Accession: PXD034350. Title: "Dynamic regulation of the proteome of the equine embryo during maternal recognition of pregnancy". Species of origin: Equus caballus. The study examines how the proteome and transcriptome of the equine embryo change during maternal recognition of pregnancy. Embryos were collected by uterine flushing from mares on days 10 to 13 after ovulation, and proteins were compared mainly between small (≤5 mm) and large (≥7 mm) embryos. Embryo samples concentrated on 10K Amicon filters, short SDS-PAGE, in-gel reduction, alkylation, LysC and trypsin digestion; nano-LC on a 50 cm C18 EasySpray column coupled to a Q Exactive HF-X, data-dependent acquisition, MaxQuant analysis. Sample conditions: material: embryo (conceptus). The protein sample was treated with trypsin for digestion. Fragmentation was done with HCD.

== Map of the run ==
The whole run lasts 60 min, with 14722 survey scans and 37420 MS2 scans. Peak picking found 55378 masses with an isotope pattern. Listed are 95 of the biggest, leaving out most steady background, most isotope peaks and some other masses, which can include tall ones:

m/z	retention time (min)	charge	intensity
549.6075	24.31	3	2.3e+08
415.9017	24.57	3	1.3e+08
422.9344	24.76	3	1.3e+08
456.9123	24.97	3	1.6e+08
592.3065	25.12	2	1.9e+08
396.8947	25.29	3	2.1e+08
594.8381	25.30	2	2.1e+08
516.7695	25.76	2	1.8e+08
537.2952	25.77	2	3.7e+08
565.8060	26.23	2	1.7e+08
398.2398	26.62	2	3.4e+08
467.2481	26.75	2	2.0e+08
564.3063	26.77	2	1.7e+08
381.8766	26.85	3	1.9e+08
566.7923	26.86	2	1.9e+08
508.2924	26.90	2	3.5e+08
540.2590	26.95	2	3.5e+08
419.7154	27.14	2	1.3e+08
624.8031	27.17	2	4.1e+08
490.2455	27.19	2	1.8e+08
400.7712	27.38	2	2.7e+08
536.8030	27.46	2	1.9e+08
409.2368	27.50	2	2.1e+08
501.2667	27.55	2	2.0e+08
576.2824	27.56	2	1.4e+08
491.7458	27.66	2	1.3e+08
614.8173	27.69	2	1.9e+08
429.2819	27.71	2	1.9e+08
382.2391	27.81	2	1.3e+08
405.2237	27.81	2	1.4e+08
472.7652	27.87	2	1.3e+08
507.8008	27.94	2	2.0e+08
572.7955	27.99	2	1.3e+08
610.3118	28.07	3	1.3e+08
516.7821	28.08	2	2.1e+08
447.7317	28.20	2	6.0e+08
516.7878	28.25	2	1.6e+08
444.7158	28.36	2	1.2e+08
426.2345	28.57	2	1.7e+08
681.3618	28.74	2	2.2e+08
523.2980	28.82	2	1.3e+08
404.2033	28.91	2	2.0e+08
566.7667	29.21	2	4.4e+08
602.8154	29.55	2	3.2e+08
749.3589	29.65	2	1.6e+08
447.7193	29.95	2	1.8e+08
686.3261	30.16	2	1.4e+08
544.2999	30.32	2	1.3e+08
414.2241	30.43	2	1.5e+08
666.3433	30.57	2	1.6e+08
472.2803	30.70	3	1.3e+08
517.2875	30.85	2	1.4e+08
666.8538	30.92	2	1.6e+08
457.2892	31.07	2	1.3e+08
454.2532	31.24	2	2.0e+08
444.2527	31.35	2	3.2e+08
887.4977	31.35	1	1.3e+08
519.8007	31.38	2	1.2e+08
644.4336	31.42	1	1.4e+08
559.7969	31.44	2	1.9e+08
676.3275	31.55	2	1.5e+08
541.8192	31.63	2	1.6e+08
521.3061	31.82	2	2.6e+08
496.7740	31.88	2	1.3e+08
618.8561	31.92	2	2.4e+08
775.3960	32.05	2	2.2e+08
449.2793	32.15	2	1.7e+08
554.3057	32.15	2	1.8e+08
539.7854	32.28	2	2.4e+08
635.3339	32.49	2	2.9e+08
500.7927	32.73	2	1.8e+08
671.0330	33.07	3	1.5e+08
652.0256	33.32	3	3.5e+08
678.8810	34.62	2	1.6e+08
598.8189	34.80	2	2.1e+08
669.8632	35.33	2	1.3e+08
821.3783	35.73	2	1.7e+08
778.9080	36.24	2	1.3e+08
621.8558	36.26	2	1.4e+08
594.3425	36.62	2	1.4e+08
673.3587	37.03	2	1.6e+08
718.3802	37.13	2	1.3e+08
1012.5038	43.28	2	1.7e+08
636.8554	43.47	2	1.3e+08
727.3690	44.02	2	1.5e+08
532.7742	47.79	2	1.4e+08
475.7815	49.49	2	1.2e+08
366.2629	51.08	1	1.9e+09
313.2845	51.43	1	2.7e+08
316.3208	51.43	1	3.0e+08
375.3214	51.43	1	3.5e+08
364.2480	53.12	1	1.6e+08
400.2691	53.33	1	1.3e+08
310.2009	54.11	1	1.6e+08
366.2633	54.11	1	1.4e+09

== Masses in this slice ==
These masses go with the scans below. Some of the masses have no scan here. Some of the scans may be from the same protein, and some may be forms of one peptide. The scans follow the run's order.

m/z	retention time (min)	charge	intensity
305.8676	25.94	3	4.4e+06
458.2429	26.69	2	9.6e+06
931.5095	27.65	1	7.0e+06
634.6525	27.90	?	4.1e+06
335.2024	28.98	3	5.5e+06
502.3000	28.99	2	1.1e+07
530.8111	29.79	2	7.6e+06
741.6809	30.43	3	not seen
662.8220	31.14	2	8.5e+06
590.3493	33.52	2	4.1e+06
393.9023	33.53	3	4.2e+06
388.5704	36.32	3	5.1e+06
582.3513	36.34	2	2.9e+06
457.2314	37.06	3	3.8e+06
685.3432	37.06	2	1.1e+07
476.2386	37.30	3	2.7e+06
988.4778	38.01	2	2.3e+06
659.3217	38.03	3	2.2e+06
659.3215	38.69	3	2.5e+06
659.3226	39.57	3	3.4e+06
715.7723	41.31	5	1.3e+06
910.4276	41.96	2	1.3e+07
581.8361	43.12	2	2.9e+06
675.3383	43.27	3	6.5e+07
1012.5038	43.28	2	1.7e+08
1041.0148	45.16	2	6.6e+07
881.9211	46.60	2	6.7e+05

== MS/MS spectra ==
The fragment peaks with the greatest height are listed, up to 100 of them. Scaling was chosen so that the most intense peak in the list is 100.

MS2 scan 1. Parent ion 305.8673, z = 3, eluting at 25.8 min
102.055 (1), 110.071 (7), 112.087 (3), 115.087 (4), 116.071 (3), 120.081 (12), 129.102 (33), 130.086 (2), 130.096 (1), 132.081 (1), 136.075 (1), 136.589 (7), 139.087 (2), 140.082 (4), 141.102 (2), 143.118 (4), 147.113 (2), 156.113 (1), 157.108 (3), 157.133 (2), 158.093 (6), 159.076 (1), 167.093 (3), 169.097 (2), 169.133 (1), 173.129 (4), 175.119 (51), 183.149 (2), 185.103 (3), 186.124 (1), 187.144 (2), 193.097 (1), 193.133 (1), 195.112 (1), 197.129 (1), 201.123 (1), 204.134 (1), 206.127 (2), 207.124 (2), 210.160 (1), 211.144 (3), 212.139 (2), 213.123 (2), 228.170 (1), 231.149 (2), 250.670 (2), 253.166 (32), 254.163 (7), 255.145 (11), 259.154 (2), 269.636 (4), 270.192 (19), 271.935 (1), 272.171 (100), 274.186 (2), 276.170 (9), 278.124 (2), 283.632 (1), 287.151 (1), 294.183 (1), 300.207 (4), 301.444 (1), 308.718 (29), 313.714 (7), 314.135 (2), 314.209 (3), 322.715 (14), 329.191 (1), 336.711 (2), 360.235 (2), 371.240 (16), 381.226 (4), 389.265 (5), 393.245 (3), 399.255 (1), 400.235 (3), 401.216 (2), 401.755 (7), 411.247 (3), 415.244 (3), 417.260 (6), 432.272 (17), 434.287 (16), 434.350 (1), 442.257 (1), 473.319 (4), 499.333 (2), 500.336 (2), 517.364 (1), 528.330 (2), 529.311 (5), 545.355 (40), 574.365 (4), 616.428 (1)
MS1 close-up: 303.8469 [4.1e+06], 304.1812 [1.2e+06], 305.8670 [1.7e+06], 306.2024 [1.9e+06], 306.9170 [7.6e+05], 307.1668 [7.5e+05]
What each peak is: 112.09 [imm R-NH3], 120.08 [imm F], 136.59 [y2++], 157.11 [y1-H2O], 158.09 [y1-NH3], 169.13 [internal-VP-CO], 175.12 [y1], 186.12 [y3++], 197.13 [internal-VP], 228.17 [internal-KV], 253.17 [b2-NH3], 254.16 [y2-H2O], 255.15 [y2-NH3], 270.19 [b2], 272.17 [y2], 276.17 [internal-FK], 322.72 [b5++], 371.24 [y3], 389.27 [a3], 393.25 [y6-NH3++], 399.26 [b3-H2O], 400.24 [b3-NH3], 401.76 [y6++], 417.26 [b3], 432.27 [internal-RFK], 499.33 [y4], 517.36 [a4], 528.33 [b4-NH3], 545.36 [b4]
Possible identities:
1. LRFKVPR, probability 0.99
Source protein: Tartrate-resistant acid phosphatase type 5 (ACP5, F6WFF6)

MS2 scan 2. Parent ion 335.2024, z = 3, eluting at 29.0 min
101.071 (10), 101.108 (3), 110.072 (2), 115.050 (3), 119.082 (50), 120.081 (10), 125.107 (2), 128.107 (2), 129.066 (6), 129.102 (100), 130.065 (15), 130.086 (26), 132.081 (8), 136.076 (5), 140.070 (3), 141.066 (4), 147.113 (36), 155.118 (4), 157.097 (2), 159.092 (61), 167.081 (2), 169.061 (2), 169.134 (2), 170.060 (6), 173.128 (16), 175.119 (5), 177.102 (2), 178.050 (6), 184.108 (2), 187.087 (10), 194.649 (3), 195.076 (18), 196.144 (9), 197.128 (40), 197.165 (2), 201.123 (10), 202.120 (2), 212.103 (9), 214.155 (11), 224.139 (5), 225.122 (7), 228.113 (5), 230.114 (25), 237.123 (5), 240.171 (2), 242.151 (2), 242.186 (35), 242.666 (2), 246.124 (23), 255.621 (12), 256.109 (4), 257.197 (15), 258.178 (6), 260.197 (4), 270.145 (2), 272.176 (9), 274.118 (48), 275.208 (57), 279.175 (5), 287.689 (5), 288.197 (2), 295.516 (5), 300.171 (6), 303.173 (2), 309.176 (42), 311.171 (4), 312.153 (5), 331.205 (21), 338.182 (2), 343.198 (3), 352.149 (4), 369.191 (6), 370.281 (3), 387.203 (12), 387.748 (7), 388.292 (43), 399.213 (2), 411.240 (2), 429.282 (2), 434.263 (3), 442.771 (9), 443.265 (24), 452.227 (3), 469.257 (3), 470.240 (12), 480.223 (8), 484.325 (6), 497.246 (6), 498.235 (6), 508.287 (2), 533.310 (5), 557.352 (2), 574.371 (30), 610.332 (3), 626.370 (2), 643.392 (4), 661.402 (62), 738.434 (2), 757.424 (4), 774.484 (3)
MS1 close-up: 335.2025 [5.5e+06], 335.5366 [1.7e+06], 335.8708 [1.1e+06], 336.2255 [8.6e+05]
What each peak is: 101.07 [imm Q], 101.11 [imm K], 129.10 [y1-H2O], 130.09 [y1-NH3], 147.11 [y1], 159.09 [imm W], 194.65 [y3++], 202.12 [a2], 212.10 [b2-H2O], 230.11 [b2], 257.20 [y2-H2O], 258.18 [y2-NH3], 275.21 [y2], 279.18 [y4-NH3++], 287.69 [y4++], 331.21 [y5++], 343.20 [b3], 369.19 [internal-LSW-H2O], 370.28 [y3-H2O], 387.20 [internal-LSW], 387.75 [y6++], 388.29 [y3], 442.77 [y7-H2O++], 443.27 [y7-NH3++], 574.37 [y4], 643.39 [y5-H2O], 661.40 [y5], 774.48 [y6]
Possible identities:
1. TQLSWLKK, probability 0.99
Source protein: Tartrate-resistant acid phosphatase type 5 (ACP5, F6WFF6)

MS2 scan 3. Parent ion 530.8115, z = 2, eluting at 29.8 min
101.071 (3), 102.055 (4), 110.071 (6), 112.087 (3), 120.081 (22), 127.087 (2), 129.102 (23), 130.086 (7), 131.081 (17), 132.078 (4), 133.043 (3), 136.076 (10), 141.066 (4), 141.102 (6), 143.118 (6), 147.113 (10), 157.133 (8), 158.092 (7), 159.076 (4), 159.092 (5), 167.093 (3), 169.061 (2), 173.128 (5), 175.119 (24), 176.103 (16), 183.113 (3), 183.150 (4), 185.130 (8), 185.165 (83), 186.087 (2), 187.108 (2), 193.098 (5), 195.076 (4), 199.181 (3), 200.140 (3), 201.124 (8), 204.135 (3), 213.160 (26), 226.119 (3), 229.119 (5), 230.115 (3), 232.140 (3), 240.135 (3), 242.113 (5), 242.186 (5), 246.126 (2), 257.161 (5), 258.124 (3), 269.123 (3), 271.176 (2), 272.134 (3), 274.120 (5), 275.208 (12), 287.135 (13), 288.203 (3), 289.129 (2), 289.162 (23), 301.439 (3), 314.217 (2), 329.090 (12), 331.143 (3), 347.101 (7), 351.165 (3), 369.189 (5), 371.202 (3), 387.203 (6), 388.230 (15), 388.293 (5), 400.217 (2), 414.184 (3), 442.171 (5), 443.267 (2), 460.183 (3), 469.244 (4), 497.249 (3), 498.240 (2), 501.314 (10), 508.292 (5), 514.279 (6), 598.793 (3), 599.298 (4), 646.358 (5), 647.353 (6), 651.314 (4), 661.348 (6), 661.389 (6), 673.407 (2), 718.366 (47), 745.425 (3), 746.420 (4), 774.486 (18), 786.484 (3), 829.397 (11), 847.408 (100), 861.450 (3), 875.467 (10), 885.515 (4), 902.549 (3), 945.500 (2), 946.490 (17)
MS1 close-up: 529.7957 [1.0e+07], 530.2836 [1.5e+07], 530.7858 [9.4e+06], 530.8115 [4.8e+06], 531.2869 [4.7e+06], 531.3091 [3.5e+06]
What each peak is: 101.07 [imm Q], 129.10 [y1-H2O], 130.09 [y1-NH3], 131.08 [a1], 147.11 [y1], 159.08 [b1], 159.09 [imm W], 269.12 [b2-H2O], 275.21 [y2], 287.14 [b2], 388.29 [y3], 400.22 [b3], 443.27 [y7-NH3++], 469.24 [b4-H2O], 774.49 [y6], 885.52 [y7-NH3], 902.55 [y7]
Possible identities:
1. (+57.02)-TQLSWLKK, probability 0.40
2. something unlisted, probability 0.60
Source protein: Tartrate-resistant acid phosphatase type 5 (ACP5, F6WFF6), if the peptide is right

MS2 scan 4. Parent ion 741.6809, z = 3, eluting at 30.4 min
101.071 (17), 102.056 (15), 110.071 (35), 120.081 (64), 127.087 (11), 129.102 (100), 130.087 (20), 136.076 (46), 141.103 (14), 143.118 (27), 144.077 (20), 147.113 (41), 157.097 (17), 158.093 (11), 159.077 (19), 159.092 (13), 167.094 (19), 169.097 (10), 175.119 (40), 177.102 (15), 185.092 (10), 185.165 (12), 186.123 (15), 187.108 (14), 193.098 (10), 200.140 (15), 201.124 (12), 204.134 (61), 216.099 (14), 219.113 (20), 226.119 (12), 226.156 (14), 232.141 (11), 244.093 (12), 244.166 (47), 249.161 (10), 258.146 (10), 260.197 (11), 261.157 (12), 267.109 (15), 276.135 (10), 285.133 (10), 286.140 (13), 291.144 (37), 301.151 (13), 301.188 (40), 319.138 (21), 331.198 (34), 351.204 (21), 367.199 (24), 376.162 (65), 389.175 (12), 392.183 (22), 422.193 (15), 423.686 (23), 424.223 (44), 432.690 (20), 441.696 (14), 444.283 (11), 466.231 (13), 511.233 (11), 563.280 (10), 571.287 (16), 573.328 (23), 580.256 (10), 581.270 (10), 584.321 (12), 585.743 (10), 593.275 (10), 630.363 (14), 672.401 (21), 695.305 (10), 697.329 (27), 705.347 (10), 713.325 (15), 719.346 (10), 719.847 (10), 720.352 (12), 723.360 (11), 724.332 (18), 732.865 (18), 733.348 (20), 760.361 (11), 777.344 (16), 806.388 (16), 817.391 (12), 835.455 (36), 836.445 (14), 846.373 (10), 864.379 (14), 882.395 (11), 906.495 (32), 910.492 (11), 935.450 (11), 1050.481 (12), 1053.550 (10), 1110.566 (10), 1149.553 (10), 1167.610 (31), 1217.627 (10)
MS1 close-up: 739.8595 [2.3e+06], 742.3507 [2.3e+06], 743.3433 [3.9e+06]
What each peak is: no ion series assigned
Possible identities: not identified

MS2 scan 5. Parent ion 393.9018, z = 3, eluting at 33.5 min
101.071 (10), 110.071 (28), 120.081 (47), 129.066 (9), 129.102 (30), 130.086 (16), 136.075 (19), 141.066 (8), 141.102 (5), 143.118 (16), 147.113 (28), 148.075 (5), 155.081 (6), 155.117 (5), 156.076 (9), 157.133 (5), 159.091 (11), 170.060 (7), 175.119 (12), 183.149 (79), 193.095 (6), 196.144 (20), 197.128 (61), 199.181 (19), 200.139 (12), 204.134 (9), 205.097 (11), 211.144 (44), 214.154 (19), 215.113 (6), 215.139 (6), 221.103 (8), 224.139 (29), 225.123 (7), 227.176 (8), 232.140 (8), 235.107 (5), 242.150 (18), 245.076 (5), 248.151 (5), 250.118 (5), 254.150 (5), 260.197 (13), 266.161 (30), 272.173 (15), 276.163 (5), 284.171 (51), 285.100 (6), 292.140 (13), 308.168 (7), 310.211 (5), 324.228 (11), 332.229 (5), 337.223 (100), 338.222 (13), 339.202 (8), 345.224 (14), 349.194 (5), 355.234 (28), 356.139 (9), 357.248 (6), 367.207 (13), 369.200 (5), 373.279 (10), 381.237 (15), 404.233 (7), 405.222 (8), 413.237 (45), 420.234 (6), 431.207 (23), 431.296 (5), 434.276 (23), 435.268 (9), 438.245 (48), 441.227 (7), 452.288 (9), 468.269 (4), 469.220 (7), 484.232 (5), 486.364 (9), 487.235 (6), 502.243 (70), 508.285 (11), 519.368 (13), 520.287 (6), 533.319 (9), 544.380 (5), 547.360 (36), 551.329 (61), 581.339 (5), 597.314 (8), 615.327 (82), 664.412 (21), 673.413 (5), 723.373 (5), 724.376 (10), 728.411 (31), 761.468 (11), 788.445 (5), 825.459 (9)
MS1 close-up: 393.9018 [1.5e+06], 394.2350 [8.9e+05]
What each peak is: 101.07 [a1], 110.07 [imm H], 129.10 [y1-H2O], 130.09 [y1-NH3], 147.11 [y1], 183.15 [internal-LP-CO], 199.18 [internal-LL-CO], 211.14 [internal-LP], 214.15 [a2], 224.14 [b2-H2O], 225.12 [b2-NH3], 227.18 [internal-LL], 242.15 [b2], 266.16 [y2-H2O], 284.17 [y2], 285.10 [internal-M(+15.99)H], 308.17 [y5++], 324.23 [internal-LLP], 337.22 [b3-H2O], 355.23 [b3], 356.14 [internal-AM(+15.99)H], 367.21 [y3-CH4SO], 381.24 [y7-CH4SO++], 413.24 [y7++], 431.21 [y3], 434.28 [b4-H2O], 438.25 [y4-CH4SO], 452.29 [b4], 469.22 [internal-LAM(+15.99)H], 484.23 [y4-H2O], 502.24 [y4], 547.36 [b5-H2O], 551.33 [y5-CH4SO], 615.33 [y5], 664.41 [y6-CH4SO], 728.41 [y6], 761.47 [y7-CH4SO], 825.46 [y7]
Possible identities:
1. QLLPLLAM(+15.99)HK, probability 0.99
Source protein: Tartrate-resistant acid phosphatase type 5 (ACP5, F6WFF6)

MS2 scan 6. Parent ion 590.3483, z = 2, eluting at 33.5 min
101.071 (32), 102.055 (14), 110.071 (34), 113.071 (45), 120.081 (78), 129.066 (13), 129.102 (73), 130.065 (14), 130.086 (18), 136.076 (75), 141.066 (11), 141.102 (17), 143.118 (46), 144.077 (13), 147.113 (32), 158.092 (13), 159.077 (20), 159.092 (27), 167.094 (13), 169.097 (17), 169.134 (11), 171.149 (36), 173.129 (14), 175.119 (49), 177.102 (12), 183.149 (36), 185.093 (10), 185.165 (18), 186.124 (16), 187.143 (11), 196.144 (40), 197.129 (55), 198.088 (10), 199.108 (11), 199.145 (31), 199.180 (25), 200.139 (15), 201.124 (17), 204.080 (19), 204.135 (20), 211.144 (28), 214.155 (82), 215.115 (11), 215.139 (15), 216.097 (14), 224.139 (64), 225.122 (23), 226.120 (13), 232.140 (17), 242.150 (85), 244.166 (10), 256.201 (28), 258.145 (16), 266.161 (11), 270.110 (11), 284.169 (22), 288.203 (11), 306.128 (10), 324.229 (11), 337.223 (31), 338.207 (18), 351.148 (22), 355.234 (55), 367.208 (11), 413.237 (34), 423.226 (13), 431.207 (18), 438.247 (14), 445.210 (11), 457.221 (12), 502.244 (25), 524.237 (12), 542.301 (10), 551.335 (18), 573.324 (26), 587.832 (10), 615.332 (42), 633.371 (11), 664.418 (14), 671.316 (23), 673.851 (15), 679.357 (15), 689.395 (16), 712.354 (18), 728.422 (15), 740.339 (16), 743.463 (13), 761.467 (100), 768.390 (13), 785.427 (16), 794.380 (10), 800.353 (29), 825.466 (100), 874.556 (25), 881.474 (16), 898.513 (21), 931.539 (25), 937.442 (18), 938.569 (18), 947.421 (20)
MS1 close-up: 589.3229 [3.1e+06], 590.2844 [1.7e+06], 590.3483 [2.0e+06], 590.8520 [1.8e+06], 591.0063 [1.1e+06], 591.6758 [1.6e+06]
The same neutral mass as scan 5, in a different charge state and at about the same time. Shared peaks include scan 5's b3, y1, y2, y3, y4, y5, y7 and y7++.
What each peak is: 101.07 [a1], 110.07 [imm H], 129.10 [y1-H2O], 130.09 [y1-NH3], 147.11 [y1], 214.16 [a2], 224.14 [b2-H2O], 225.12 [b2-NH3], 242.15 [b2], 266.16 [y2-H2O], 284.17 [y2], 324.23 [internal-LLP], 337.22 [b3-H2O], 338.21 [b3-NH3], 355.23 [b3], 367.21 [y3-CH4SO], 413.24 [y7++], 431.21 [y3], 438.25 [y4-CH4SO], 502.24 [y4], 542.30 [internal-PLLAM(+15.99)], 615.33 [y5], 664.42 [y6-CH4SO], 679.36 [internal-PLLAM(+15.99)H], 761.47 [y7-CH4SO], 825.47 [y7], 874.56 [y8-CH4SO]
Possible identities:
1. QLLPLLAM(+15.99)HK, probability 0.99
Source protein: Tartrate-resistant acid phosphatase type 5 (ACP5, F6WFF6)

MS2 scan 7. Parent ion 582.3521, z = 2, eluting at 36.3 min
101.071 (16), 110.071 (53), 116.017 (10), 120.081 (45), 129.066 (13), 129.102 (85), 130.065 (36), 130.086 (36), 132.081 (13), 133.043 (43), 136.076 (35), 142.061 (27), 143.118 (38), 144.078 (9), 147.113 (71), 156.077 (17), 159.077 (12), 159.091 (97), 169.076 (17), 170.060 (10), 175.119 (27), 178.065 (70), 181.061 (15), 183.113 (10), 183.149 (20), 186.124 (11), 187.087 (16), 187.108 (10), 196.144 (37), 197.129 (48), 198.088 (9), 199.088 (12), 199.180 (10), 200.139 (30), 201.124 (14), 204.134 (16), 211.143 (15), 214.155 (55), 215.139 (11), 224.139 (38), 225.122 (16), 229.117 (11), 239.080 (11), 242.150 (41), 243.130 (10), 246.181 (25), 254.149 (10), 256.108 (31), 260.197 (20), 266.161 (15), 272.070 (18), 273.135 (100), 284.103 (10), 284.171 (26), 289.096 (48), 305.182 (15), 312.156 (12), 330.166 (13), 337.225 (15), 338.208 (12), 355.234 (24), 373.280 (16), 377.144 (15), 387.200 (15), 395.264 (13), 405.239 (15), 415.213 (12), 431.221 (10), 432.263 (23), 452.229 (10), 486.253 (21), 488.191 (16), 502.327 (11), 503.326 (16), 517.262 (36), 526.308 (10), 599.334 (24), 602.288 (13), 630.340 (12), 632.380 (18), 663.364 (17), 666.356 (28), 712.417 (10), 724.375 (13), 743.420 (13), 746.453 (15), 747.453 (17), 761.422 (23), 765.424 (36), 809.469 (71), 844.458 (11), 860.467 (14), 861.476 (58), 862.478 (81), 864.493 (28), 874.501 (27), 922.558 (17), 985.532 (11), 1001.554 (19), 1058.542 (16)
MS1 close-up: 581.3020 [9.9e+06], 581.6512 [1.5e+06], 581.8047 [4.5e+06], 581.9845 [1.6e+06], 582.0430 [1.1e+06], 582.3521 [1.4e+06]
Compared with scan 6, this peptide measures about 15.99 Da lighter. Recurring here: scan 6's b2, b3, y1 and y2. Shifted by that mass, divided by the ion's charge: that scan's y3 to 415.21, y4 to 486.25, y5 to 599.33, y7 to 809.47, y7++ to 405.24.
What each peak is: 101.07 [a1], 110.07 [imm H], 129.10 [y1-H2O], 130.09 [y1-NH3], 147.11 [y1], 214.16 [a2], 224.14 [b2-H2O], 225.12 [b2-NH3], 242.15 [b2], 266.16 [y2-H2O], 284.17 [y2], 337.23 [b3-H2O], 338.21 [b3-NH3], 355.23 [b3], 395.26 [internal-PLLA], 405.24 [y7++], 415.21 [y3], 486.25 [y4], 526.31 [internal-PLLAM], 599.33 [y5], 663.36 [internal-PLLAMH], 712.42 [y6], 809.47 [y7], 922.56 [y8]
Possible identities:
1. QLLPLLAMHK, probability 0.99
Source protein: Tartrate-resistant acid phosphatase type 5 (ACP5, F6WFF6)

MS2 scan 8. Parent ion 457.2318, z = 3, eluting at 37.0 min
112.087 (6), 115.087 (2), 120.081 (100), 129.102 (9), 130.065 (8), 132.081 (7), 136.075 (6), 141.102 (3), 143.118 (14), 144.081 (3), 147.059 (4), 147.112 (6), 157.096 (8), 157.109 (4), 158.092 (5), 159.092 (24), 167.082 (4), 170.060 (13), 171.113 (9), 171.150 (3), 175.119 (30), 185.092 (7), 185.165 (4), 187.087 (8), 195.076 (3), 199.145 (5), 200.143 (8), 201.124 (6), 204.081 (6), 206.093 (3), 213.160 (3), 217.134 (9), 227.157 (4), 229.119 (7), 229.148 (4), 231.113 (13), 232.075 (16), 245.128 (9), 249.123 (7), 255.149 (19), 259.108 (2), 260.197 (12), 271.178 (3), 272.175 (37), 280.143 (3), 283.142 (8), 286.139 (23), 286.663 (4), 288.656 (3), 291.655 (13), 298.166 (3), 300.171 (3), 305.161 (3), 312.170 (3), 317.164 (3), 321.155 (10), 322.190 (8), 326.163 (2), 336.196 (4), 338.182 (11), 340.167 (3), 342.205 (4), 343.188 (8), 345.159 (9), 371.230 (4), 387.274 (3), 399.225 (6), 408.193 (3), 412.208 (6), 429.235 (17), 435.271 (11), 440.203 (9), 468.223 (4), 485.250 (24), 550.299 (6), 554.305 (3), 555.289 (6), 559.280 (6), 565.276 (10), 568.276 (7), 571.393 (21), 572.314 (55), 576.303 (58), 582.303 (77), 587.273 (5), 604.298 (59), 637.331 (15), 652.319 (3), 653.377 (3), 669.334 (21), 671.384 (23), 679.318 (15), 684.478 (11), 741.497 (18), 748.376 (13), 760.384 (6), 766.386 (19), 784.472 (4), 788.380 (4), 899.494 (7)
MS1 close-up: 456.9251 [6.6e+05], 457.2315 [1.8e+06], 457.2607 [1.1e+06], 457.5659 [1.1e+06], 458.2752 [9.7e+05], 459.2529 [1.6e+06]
What each peak is: 112.09 [imm R-NH3], 120.08 [imm F], 136.08 [imm Y], 157.10 [internal-PS-CO], 157.11 [y1-H2O], 158.09 [y1-NH3], 159.09 [imm W], 167.08 [internal-PS-H2O], 175.12 [y1], 185.09 [internal-PS], 217.13 [internal-FP-CO], 229.12 [b3++], 245.13 [internal-FP], 283.14 [y4-NH3++], 291.66 [y4++], 321.16 [y2-NH3], 326.16 [b2-NH3], 338.18 [y2], 343.19 [b2], 408.19 [internal-PFY], 429.24 [a3], 440.20 [b3-NH3], 468.22 [y3-NH3], 485.25 [y3], 565.28 [y4-NH3], 576.30 [a4], 582.30 [y4], 587.27 [b4-NH3], 604.30 [b4], 669.33 [y5], 748.38 [y6-H2O], 760.38 [a6], 766.39 [y6], 788.38 [b6]
Possible identities:
1. RWNFPSPFYR, probability 0.99
Source protein: Tartrate-resistant acid phosphatase type 5 (ACP5, F6WFF6)

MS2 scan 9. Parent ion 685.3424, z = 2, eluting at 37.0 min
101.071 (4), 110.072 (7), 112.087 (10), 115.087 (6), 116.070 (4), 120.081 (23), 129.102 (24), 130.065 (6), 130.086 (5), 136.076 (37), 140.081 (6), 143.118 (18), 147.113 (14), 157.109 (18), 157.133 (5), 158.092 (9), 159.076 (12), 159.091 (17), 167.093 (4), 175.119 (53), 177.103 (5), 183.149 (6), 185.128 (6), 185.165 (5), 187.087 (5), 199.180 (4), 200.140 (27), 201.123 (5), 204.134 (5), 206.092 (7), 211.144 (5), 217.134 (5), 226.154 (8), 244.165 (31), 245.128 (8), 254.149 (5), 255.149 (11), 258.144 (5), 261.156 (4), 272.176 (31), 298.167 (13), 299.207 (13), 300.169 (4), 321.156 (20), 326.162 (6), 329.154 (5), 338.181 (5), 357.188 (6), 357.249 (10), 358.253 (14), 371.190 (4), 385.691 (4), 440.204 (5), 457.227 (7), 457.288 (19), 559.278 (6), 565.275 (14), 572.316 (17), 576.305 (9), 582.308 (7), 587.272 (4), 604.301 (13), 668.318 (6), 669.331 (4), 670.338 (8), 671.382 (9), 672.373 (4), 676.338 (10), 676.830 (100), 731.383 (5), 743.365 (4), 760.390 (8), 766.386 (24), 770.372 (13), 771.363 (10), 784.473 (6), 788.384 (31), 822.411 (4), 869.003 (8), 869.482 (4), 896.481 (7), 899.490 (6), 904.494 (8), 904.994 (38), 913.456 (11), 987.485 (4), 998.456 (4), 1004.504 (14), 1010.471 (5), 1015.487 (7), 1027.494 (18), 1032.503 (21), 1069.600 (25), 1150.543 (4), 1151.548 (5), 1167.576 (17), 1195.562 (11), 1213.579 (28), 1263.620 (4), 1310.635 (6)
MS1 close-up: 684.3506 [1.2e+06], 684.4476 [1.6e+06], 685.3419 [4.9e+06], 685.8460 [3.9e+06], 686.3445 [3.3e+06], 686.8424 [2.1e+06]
Same neutral mass as scan 8, at another charge and at about the same time. Shared peaks include scan 8's b4, b6, y1, y2, y4, y5 and y6.
What each peak is: 112.09 [imm R-NH3], 120.08 [imm F], 136.08 [imm Y], 157.11 [y1-H2O], 158.09 [y1-NH3], 159.09 [imm W], 175.12 [y1], 217.13 [internal-FP-CO], 245.13 [internal-FP], 321.16 [y2-NH3], 326.16 [b2-NH3], 338.18 [y2], 385.69 [b6-H2O++], 440.20 [b3-NH3], 457.23 [b3], 565.28 [y4-NH3], 576.31 [a4], 582.31 [y4], 587.27 [b4-NH3], 604.30 [b4], 669.33 [y5], 676.34 [precursor-H2O++], 676.83 [precursor-NH3++], 760.39 [a6], 766.39 [y6], 770.37 [b6-H2O], 771.36 [b6-NH3], 788.38 [b6], 913.46 [y7], 1004.50 [a8], 1010.47 [y8-NH3], 1015.49 [b8-NH3], 1027.49 [y8], 1032.50 [b8], 1167.58 [a9], 1195.56 [b9], 1213.58 [y9]
Possible identities:
1. RWNFPSPFYR, probability 0.99
Source protein: Tartrate-resistant acid phosphatase type 5 (ACP5, F6WFF6)

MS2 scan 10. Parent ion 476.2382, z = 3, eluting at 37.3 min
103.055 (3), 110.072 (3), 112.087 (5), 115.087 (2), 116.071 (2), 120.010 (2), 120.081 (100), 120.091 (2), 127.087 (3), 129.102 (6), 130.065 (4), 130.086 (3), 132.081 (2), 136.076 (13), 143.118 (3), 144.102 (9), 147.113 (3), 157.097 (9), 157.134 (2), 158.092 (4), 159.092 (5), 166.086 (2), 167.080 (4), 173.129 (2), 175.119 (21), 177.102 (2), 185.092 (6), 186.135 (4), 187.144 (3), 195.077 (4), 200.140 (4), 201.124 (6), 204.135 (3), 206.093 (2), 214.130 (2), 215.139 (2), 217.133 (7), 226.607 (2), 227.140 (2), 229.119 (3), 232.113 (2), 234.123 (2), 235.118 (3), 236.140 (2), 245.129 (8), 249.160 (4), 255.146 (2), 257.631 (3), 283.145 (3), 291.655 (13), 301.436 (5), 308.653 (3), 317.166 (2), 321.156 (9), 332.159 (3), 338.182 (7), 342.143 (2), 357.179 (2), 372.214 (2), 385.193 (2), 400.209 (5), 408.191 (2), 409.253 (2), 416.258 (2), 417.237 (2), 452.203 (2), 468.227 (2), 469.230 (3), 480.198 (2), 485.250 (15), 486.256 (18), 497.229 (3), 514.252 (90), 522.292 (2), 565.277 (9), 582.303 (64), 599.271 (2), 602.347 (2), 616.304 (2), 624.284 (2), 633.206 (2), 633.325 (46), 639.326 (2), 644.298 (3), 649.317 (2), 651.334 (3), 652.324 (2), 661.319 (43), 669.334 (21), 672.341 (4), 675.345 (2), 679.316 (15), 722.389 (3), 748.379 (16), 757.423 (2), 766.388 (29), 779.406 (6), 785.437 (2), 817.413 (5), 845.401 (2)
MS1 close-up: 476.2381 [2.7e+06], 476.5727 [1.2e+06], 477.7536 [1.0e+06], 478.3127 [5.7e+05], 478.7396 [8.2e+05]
Compared with scan 8, this peptide measures about 57.02 Da heavier. Shared peaks include scan 8's y1, y2, y3, y4, y4++, y5 and y6. Shifted by that mass, divided by the ion's charge: scan 8's b2 to 400.21, b3++ to 257.63, b4 to 661.32, b6 to 845.40.
What each peak is: 112.09 [imm R-NH3], 120.08 [imm F], 136.08 [imm Y], 157.10 [internal-PS-CO], 158.09 [y1-NH3], 159.09 [imm W], 167.08 [internal-PS-H2O], 175.12 [y1], 185.09 [internal-PS], 186.14 [a1], 214.13 [b1], 217.13 [internal-FP-CO], 245.13 [internal-FP], 257.63 [b3++], 283.15 [y4-NH3++], 291.66 [y4++], 321.16 [y2-NH3], 332.16 [internal-FPS], 338.18 [y2], 372.21 [a2], 400.21 [b2], 408.19 [internal-PFY], 468.23 [y3-NH3], 485.25 [y3], 486.26 [a3], 497.23 [b3-NH3], 514.25 [b3], 565.28 [y4-NH3], 582.30 [y4], 633.33 [a4], 644.30 [b4-NH3], 661.32 [b4], 669.33 [y5], 748.38 [y6-H2O], 766.39 [y6], 817.41 [a6], 845.40 [b6]
Possible identities:
1. (+57.02)-RWNFPSPFYR, probability 0.90
Source protein: Tartrate-resistant acid phosphatase type 5 (ACP5, F6WFF6)

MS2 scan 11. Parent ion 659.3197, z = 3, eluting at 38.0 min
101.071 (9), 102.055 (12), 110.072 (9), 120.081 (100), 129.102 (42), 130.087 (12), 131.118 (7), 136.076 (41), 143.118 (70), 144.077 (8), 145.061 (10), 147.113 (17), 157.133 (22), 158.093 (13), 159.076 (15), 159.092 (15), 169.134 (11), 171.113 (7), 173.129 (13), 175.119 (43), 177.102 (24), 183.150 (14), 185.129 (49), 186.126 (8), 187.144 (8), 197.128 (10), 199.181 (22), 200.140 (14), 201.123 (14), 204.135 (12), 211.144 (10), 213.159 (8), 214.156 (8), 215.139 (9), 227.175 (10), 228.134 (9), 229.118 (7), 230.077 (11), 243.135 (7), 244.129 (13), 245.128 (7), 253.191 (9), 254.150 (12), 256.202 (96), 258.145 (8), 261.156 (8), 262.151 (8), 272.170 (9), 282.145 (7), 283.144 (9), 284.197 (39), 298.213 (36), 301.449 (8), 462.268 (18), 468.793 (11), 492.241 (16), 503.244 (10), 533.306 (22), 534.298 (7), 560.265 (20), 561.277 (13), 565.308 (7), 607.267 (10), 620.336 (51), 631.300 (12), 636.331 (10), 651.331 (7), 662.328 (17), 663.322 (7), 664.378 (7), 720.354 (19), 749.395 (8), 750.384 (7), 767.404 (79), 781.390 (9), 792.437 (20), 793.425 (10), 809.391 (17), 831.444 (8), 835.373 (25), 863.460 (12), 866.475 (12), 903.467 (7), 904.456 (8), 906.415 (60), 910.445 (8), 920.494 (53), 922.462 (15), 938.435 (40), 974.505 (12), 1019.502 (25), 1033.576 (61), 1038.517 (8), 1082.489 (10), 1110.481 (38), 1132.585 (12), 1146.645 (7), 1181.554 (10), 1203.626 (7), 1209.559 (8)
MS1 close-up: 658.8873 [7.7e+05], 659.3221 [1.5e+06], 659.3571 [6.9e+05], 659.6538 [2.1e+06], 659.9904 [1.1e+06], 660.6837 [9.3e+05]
What each peak is: 101.07 [imm Q], 102.06 [imm E], 120.08 [imm F], 144.08 [b2-NH3++], 158.09 [y1-NH3], 175.12 [y1], 462.27 [y4], 533.31 [y5], 561.28 [b4], 620.34 [y6], 662.33 [b5], 749.40 [y7-H2O], 750.38 [y7-NH3], 767.40 [y7], 809.39 [b6], 866.48 [y8], 910.45 [a7], 938.44 [b7], 1038.52 [y9], 1082.49 [a8], 1110.48 [b8], 1181.55 [a9], 1209.56 [b9]
Possible identities:
1. RFQETFED(+57.02)VFSASSLR, probability 0.90
Source protein: Tartrate-resistant acid phosphatase type 5 (ACP5, F6WFF6)

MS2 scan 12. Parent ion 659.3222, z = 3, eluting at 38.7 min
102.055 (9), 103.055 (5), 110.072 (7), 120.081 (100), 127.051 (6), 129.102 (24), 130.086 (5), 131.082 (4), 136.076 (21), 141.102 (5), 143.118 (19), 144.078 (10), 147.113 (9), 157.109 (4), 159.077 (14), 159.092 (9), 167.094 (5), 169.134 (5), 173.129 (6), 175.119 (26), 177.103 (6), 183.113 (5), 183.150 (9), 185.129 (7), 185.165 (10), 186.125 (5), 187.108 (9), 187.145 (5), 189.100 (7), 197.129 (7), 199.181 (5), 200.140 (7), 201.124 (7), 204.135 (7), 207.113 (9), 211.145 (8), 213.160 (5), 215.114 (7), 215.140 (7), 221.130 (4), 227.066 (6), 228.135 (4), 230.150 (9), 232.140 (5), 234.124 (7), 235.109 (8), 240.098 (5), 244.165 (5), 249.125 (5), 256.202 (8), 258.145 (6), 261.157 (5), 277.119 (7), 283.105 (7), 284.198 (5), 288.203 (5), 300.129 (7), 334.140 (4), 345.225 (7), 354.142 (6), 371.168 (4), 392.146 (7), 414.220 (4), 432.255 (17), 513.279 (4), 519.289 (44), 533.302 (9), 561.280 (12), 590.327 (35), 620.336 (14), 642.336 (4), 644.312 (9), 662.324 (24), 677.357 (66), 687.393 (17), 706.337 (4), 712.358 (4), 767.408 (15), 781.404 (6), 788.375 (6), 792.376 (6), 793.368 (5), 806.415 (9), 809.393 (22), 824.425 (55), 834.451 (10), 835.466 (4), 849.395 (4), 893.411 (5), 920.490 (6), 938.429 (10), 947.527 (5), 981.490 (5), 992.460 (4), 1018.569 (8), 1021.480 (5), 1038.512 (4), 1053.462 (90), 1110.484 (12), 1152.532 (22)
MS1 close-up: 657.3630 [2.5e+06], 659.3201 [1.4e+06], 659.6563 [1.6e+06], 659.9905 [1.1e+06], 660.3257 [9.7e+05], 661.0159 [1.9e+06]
Same neutral mass and time as scan 11, whose b5, b6, b7, b8, y5, y6, y7 and y9 recur. So this is probably the same peptide, though this scan can't settle it alone.
What each peak is: no ion series assigned
Possible identities: unknown

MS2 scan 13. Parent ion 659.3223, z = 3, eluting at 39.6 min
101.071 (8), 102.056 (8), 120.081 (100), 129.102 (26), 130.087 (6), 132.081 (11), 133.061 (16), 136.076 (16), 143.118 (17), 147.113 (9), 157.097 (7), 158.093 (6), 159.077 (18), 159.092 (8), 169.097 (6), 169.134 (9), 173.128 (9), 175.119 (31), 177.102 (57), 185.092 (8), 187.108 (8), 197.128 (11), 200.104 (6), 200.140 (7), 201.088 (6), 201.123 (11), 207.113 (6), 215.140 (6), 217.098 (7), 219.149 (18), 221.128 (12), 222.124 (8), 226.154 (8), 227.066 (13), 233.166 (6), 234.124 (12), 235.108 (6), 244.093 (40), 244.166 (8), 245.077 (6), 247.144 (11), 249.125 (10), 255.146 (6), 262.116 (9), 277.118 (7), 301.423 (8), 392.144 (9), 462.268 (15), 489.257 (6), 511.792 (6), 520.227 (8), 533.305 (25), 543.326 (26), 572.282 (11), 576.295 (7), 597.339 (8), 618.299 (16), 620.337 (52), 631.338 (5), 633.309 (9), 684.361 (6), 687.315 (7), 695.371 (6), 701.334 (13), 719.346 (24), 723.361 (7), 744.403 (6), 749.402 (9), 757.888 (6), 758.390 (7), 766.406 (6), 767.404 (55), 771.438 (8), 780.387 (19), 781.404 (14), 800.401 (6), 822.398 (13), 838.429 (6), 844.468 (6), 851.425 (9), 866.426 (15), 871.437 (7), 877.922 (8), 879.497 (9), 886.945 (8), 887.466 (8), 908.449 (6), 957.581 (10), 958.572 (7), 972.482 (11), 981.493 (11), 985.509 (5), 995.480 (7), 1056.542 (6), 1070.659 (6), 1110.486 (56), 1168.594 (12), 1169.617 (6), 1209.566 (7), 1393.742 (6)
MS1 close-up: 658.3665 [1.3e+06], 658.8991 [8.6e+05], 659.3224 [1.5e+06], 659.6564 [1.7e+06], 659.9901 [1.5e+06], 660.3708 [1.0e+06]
Same precursor as scan 11, but 2 min later. A modification may sit on another residue here, which would move the fragments between the two sites. The peaks in common include scan 11's b8, b9, y1, y4, y5, y6 and y7.
What each peak is: 101.07 [imm Q], 102.06 [imm E], 120.08 [imm F], 158.09 [y1-NH3], 175.12 [y1], 392.14 [internal-FED], 462.27 [y4], 489.26 [b3], 533.31 [y5], 618.30 [b4], 620.34 [y6], 701.33 [b5-H2O], 719.35 [b5], 749.40 [y7-H2O], 767.40 [y7], 866.43 [b6], 981.49 [y9], 1110.49 [b8], 1209.57 [b9]
Possible identities:
1. (+57.02)-RFQETFEDVFSASSLR, probability 0.55
2. RFQE(+57.02)TFEDVFSASSLR, probability 0.05
3. something unlisted, probability 0.40
Source protein: Tartrate-resistant acid phosphatase type 5 (ACP5, F6WFF6), if the peptide is right

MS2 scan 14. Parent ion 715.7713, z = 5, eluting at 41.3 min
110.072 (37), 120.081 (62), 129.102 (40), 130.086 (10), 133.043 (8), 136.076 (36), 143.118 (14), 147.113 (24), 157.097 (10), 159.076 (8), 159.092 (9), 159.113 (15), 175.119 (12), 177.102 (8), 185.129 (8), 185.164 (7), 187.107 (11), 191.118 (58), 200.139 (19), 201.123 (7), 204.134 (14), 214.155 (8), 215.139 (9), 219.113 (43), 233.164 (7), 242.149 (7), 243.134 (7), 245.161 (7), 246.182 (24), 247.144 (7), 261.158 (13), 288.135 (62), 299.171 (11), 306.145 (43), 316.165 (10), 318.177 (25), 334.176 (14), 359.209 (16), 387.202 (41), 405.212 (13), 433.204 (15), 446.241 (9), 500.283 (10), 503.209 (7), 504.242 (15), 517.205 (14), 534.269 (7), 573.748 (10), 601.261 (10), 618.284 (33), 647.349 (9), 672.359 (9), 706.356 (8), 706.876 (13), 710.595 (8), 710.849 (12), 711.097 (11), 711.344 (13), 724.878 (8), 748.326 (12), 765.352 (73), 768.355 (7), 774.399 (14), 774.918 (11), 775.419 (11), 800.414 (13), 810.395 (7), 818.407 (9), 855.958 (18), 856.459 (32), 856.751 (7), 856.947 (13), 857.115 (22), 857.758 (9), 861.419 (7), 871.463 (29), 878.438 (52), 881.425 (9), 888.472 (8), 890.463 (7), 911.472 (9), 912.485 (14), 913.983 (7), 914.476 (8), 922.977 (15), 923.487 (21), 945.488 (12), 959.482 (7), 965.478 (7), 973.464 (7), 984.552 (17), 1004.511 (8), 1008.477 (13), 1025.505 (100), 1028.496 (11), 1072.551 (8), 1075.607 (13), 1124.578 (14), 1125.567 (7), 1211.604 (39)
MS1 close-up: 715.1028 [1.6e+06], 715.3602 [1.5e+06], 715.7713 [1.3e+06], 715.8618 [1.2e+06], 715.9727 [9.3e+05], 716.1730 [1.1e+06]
What each peak is: 110.07 [imm H], 129.10 [y1-H2O], 130.09 [y1-NH3], 133.04 [imm C(cam)], 136.08 [imm Y], 147.11 [y1], 159.09 [imm W], 214.16 [a2], 242.15 [b2], 246.18 [y2], 387.20 [internal-IWS], 405.21 [b8-H2O++], 647.35 [b18+++], 672.36 [y12-H2O++], 706.88 [b14-NH3++], 724.88 [y13++], 774.92 [b15-H2O++], 775.42 [b15-NH3++], 810.40 [b8-NH3], 856.46 [b16-H2O++], 856.95 [b16-NH3++], 888.47 [b24+++], 911.47 [y8], 913.98 [b17++], 914.48 [y16-NH3++], 922.98 [y16++], 973.46 [b9-NH3], 1004.51 [y17++], 1072.55 [b10-NH3]
Possible identities:
1. QLAAAKEDYVLVAGHYPIWSIAEHGPTHC(+57.02)LVK as its M+1 isotope, probability 0.55
2. Q(+0.98)LAAAKEDYVLVAGHYPIWSIAEHGPTHC(+57.02)LVK, probability 0.05
3. something unlisted, probability 0.40
Source protein: Tartrate-resistant acid phosphatase type 5 (ACP5, F6WFF6), if the peptide is right

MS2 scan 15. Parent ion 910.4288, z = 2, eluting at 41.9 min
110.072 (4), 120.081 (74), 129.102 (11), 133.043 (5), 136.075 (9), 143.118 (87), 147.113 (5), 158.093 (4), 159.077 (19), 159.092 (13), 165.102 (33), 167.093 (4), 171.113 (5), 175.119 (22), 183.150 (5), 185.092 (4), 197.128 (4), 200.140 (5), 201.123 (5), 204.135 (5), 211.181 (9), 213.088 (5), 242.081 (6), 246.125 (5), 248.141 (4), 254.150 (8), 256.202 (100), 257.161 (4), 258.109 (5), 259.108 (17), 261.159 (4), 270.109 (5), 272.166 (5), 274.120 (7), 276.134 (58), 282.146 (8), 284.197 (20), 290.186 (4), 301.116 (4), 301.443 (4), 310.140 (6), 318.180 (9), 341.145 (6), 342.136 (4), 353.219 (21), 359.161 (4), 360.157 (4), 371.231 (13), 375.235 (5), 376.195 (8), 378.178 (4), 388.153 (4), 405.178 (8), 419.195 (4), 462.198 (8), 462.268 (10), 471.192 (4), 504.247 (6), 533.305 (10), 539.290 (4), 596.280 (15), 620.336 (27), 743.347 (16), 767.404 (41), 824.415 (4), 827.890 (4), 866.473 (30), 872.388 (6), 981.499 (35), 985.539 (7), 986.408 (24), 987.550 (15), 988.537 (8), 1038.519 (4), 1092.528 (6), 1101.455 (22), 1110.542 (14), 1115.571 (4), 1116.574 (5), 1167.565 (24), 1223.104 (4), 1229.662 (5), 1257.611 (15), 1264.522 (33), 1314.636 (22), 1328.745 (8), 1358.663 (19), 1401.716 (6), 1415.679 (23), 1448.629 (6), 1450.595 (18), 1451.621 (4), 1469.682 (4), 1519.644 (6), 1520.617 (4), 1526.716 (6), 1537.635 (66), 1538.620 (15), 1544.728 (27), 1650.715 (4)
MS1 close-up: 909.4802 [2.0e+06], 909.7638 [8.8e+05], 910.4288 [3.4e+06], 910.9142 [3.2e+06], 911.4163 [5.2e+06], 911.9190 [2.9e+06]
Against scan 11, this peptide measures about 156.09 Da lighter. Recurring here: scan 11's y1, y4, y5, y6, y7 and y8.
What each peak is: 120.08 [imm F], 158.09 [y1-NH3], 175.12 [y1], 248.14 [a2], 259.11 [b2-NH3], 276.13 [b2], 375.24 [y3], 462.20 [b3], 462.27 [y4], 533.31 [y5], 620.34 [y6], 767.40 [y7], 827.89 [y14-H2O++], 866.47 [y8], 981.50 [y9], 1092.53 [y10-H2O], 1110.54 [y10], 1257.61 [y11], 1358.66 [y12], 1526.72 [y13-H2O], 1544.73 [y13]
Possible identities:
1. FQE(+57.02)TFEDVFSASSLR, probability 0.60
2. FQETFE(+57.02)DVFSASSLR, probability 0.05
3. something unlisted, probability 0.35
Source protein: Tartrate-resistant acid phosphatase type 5 (ACP5, F6WFF6), if the peptide is right

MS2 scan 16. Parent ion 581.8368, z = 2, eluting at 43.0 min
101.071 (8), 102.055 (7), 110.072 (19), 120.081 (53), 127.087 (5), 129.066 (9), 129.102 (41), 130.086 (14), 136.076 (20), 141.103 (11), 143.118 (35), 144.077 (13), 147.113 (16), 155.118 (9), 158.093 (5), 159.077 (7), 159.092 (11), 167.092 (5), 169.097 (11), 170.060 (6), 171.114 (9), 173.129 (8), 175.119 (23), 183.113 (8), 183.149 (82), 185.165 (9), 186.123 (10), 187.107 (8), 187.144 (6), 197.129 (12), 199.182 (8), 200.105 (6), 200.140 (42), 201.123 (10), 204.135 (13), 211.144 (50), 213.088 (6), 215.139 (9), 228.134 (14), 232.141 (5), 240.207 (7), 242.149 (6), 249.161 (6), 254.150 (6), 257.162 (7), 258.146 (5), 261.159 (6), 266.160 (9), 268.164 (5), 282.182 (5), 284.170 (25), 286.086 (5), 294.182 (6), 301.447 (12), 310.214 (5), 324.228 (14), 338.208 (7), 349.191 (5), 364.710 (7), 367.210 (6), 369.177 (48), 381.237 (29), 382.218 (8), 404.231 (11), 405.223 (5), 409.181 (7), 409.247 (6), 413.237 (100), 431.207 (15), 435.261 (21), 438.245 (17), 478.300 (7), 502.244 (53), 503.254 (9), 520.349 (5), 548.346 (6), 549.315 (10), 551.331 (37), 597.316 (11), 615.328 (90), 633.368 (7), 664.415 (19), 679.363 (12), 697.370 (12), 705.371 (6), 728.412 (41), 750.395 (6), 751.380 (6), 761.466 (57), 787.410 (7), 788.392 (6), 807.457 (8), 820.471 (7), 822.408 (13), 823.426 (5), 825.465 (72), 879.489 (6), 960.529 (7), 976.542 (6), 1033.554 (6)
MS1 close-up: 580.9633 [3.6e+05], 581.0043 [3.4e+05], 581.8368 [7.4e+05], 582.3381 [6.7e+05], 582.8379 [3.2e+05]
Compared with scan 6, the neutral mass is about 17.02 Da lighter. The peaks in common include scan 6's y1, y2, y3, y4, y5, y7 and y7++. Shifted by that mass: scan 6's b3 to 338.21.
What each peak is: 101.07 [imm Q], 110.07 [imm H], 129.10 [y1-H2O], 130.09 [y1-NH3], 147.11 [y1], 197.13 [a2], 266.16 [y2-H2O], 284.17 [y2], 310.21 [a3], 324.23 [internal-LLP], 338.21 [b3], 364.71 [y6++], 367.21 [y3-CH4SO], 381.24 [y7-CH4SO++], 413.24 [y7++], 431.21 [y3], 435.26 [b4], 438.25 [y4-CH4SO], 502.24 [y4], 520.35 [a5], 548.35 [b5], 551.33 [y5-CH4SO], 615.33 [y5], 664.42 [y6-CH4SO], 679.36 [internal-PLLAM(+15.99)H], 728.41 [y6], 761.47 [y7-CH4SO], 825.47 [y7]
Possible identities:
1. (-17.03)-QLLPLLAM(+15.99)HK, probability 0.99
Source protein: Tartrate-resistant acid phosphatase type 5 (ACP5, F6WFF6)

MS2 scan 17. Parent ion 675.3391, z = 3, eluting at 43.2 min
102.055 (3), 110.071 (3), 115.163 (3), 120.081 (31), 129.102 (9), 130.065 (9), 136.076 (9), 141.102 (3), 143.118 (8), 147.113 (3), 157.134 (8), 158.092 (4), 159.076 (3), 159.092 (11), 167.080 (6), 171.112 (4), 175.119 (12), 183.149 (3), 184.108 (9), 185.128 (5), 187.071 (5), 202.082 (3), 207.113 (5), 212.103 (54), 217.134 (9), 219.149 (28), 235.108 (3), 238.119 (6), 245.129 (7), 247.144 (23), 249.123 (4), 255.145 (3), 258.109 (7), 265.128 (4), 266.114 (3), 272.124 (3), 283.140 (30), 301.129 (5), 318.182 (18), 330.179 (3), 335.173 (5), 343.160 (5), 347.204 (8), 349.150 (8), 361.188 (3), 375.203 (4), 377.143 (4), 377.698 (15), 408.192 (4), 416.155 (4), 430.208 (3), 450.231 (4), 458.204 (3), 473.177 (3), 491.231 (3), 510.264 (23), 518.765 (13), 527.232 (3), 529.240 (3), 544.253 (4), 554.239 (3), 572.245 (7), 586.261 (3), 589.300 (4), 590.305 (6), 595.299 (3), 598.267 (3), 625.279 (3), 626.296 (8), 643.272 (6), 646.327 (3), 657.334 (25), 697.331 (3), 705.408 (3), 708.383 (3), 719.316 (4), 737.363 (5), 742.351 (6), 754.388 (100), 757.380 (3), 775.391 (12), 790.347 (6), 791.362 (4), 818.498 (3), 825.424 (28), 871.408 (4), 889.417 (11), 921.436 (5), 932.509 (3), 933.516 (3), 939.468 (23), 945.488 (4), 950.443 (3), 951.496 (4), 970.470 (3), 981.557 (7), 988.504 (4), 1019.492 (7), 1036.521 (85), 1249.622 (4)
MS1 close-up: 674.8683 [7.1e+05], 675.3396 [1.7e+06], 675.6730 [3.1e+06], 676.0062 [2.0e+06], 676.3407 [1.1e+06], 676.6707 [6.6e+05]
What each peak is: 120.08 [imm F], 136.08 [imm Y], 143.12 [internal-VA-CO], 158.09 [y1-NH3], 159.09 [imm W], 171.11 [internal-VA], 175.12 [y1], 184.11 [internal-PN-CO], 212.10 [internal-PN], 217.13 [internal-PF-CO], 219.15 [a2], 245.13 [internal-PF], 247.14 [b2], 272.12 [internal-VGD], 283.14 [internal-PNA], 301.13 [internal-WGG], 318.18 [b3], 330.18 [y3-NH3], 343.16 [internal-AVGD], 347.20 [y3], 377.70 [y6++], 408.19 [internal-PFY], 416.16 [internal-GDWG], 430.21 [internal-NAPF], 458.20 [internal-VGDW], 510.26 [y4], 518.77 [y9++], 589.30 [b6], 657.33 [y5], 737.36 [y6-NH3], 754.39 [y6], 825.42 [y7], 871.41 [b9-H2O], 889.42 [b9], 939.47 [y8], 970.47 [b10-H2O], 1019.49 [y9-NH3], 1036.52 [y9], 1249.62 [y12]
Possible identities:
1. FVAVGDWGGVPNAPFYTAR, probability 0.99
Source protein: Tartrate-resistant acid phosphatase type 5 (ACP5, F6WFF6)

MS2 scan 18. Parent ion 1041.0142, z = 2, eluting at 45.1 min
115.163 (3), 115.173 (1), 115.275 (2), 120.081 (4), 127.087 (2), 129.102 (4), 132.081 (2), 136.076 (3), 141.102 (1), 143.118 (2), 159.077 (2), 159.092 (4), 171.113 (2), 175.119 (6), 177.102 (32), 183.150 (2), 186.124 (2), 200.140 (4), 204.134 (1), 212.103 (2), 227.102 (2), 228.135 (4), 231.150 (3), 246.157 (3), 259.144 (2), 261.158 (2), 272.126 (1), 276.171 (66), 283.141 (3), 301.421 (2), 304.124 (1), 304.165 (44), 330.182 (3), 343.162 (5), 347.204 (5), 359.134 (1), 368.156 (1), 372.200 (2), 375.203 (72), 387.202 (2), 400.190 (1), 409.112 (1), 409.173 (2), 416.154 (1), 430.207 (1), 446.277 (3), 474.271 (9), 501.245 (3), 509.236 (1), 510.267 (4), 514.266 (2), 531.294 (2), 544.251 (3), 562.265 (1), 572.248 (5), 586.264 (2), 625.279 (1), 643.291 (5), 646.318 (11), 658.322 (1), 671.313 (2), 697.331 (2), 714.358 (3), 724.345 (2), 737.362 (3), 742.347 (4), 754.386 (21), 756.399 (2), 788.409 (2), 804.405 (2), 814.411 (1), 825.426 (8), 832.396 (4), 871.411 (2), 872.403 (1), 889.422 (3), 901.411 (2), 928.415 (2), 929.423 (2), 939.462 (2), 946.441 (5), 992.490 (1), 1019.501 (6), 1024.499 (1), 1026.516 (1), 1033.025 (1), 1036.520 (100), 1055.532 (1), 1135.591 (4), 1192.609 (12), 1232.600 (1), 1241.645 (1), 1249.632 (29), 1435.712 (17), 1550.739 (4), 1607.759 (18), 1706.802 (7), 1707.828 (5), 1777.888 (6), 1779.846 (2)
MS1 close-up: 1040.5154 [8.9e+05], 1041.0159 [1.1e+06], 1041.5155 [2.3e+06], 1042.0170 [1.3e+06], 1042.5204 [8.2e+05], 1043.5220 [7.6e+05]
Against scan 17, the neutral mass is about 57.02 Da heavier. The peaks in common include scan 17's y1, y3, y4, y6, y7, y8, y9 and y12. Shifted by that mass: that scan's b2 to 304.17, b3 to 375.20, b6 to 646.32, b9 to 946.44.
What each peak is: 120.08 [imm F], 136.08 [imm Y], 143.12 [internal-VA-CO], 159.09 [imm W], 171.11 [internal-VA], 175.12 [y1], 177.10 [a1], 212.10 [internal-PN], 228.14 [internal-AVG], 246.16 [y2], 272.13 [internal-VGD], 276.17 [a2], 283.14 [internal-PNA], 304.17 [b2], 343.16 [internal-AVGD], 347.20 [y3], 359.13 [internal-GDW], 375.20 [b3], 416.15 [internal-GDWG], 430.21 [internal-NAPF], 446.28 [a4], 474.27 [b4], 509.24 [internal-PFYT], 510.27 [y4], 531.29 [b5], 646.32 [b6], 737.36 [y6-NH3], 754.39 [y6], 804.41 [a7], 825.43 [y7], 832.40 [b7], 871.41 [b8-H2O], 889.42 [b8], 939.46 [y8], 946.44 [b9], 1019.50 [y9-NH3], 1036.52 [y9], 1135.59 [y10], 1192.61 [y11], 1232.60 [y12-NH3], 1249.63 [y12], 1435.71 [y13], 1550.74 [y14], 1607.76 [y15]
Possible identities:
1. (+57.02)-FVAVGDWGGVPNAPFYTAR, probability 0.70
2. something unlisted, probability 0.30
Source protein: Tartrate-resistant acid phosphatase type 5 (ACP5, F6WFF6), if the peptide is right

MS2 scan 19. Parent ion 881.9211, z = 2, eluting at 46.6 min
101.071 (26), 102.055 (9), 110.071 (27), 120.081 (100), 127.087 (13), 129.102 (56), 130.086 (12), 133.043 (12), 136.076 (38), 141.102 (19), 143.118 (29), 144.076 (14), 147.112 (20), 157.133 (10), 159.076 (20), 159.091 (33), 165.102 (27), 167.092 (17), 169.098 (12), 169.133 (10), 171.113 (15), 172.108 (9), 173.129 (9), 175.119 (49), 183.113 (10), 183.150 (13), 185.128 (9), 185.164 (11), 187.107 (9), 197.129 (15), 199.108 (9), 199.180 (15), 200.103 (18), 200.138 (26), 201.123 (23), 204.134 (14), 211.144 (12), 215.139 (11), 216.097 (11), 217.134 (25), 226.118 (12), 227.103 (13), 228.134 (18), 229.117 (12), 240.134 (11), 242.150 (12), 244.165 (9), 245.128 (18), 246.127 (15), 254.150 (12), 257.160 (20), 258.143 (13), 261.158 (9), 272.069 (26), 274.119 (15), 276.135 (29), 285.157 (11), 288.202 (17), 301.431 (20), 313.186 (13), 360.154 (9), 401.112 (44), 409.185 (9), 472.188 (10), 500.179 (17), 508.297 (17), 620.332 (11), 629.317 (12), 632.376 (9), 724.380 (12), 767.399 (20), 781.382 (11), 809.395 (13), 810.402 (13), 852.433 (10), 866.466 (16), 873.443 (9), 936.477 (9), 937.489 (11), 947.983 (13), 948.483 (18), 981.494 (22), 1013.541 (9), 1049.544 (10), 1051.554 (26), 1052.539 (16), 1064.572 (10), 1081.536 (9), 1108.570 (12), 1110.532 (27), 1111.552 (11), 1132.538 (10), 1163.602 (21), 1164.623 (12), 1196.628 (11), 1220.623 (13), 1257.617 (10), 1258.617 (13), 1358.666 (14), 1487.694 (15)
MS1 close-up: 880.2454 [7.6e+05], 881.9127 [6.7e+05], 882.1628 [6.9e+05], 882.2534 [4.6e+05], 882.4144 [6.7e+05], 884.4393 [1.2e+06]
Relative to scan 11, this peptide measures about 213.11 Da lighter. Shared peaks include scan 11's y1, y6, y7 and y8.
What each peak is: 101.07 [imm Q], 102.06 [imm E], 120.08 [imm F], 175.12 [y1], 276.14 [b2], 288.20 [y2], 620.33 [y6], 629.32 [y11++], 767.40 [y7], 866.47 [y8], 981.49 [y9], 1110.53 [y10], 1257.62 [y11], 1258.62 [y11 isotope], 1358.67 [y12], 1487.69 [y13]
Possible identities:
1. FQETFEDVFSASSLR, probability 0.99
Source protein: Tartrate-resistant acid phosphatase type 5 (ACP5, F6WFF6)

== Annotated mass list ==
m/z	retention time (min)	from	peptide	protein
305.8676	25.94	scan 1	LRFKVPR	ACP5
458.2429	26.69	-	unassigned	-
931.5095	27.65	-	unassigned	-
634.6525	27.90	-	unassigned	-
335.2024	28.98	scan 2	TQLSWLKK	ACP5
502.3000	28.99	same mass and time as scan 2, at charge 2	TQLSWLKK	ACP5
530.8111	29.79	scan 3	(+57.02)-TQLSWLKK (only a guess)	ACP5, if the peptide is right
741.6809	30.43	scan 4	unassigned	-
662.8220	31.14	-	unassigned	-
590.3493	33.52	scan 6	QLLPLLAM(+15.99)HK	ACP5
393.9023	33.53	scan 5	QLLPLLAM(+15.99)HK	ACP5
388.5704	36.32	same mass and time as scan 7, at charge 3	QLLPLLAMHK	ACP5
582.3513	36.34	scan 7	QLLPLLAMHK	ACP5
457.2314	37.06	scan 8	RWNFPSPFYR	ACP5
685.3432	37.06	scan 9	RWNFPSPFYR	ACP5
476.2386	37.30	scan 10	(+57.02)-RWNFPSPFYR	ACP5
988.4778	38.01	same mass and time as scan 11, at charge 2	RFQETFED(+57.02)VFSASSLR	ACP5
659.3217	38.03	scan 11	RFQETFED(+57.02)VFSASSLR	ACP5
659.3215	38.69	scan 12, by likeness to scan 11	RFQETFED(+57.02)VFSASSLR	ACP5
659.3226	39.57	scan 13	(+57.02)-RFQETFEDVFSASSLR (uncertain)	ACP5, if the peptide is right
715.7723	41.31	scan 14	QLAAAKEDYVLVAGHYPIWSIAEHGPTHC(+57.02)LVK as its M+1 isotope (uncertain)	ACP5, if the peptide is right
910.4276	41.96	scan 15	FQE(+57.02)TFEDVFSASSLR (uncertain)	ACP5, if the peptide is right
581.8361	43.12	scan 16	(-17.03)-QLLPLLAM(+15.99)HK	ACP5
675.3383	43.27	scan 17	FVAVGDWGGVPNAPFYTAR	ACP5
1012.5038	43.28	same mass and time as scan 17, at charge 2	FVAVGDWGGVPNAPFYTAR	ACP5
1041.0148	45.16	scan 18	(+57.02)-FVAVGDWGGVPNAPFYTAR (uncertain)	ACP5, if the peptide is right
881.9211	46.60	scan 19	FQETFEDVFSASSLR	ACP5

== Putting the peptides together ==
- Scans 1, 2, 5, 6, 7, 8, 9, 10, 11, 16, 17 and 19: 7 peptides of Tartrate-resistant acid phosphatase type 5 (ACP5, F6WFF6). These scans cover residues 28-46, 85-100, 129-145, 183-190 and 223-232 of its 335 residues. Scans 3, 13, 14, 15 and 18 may belong here too.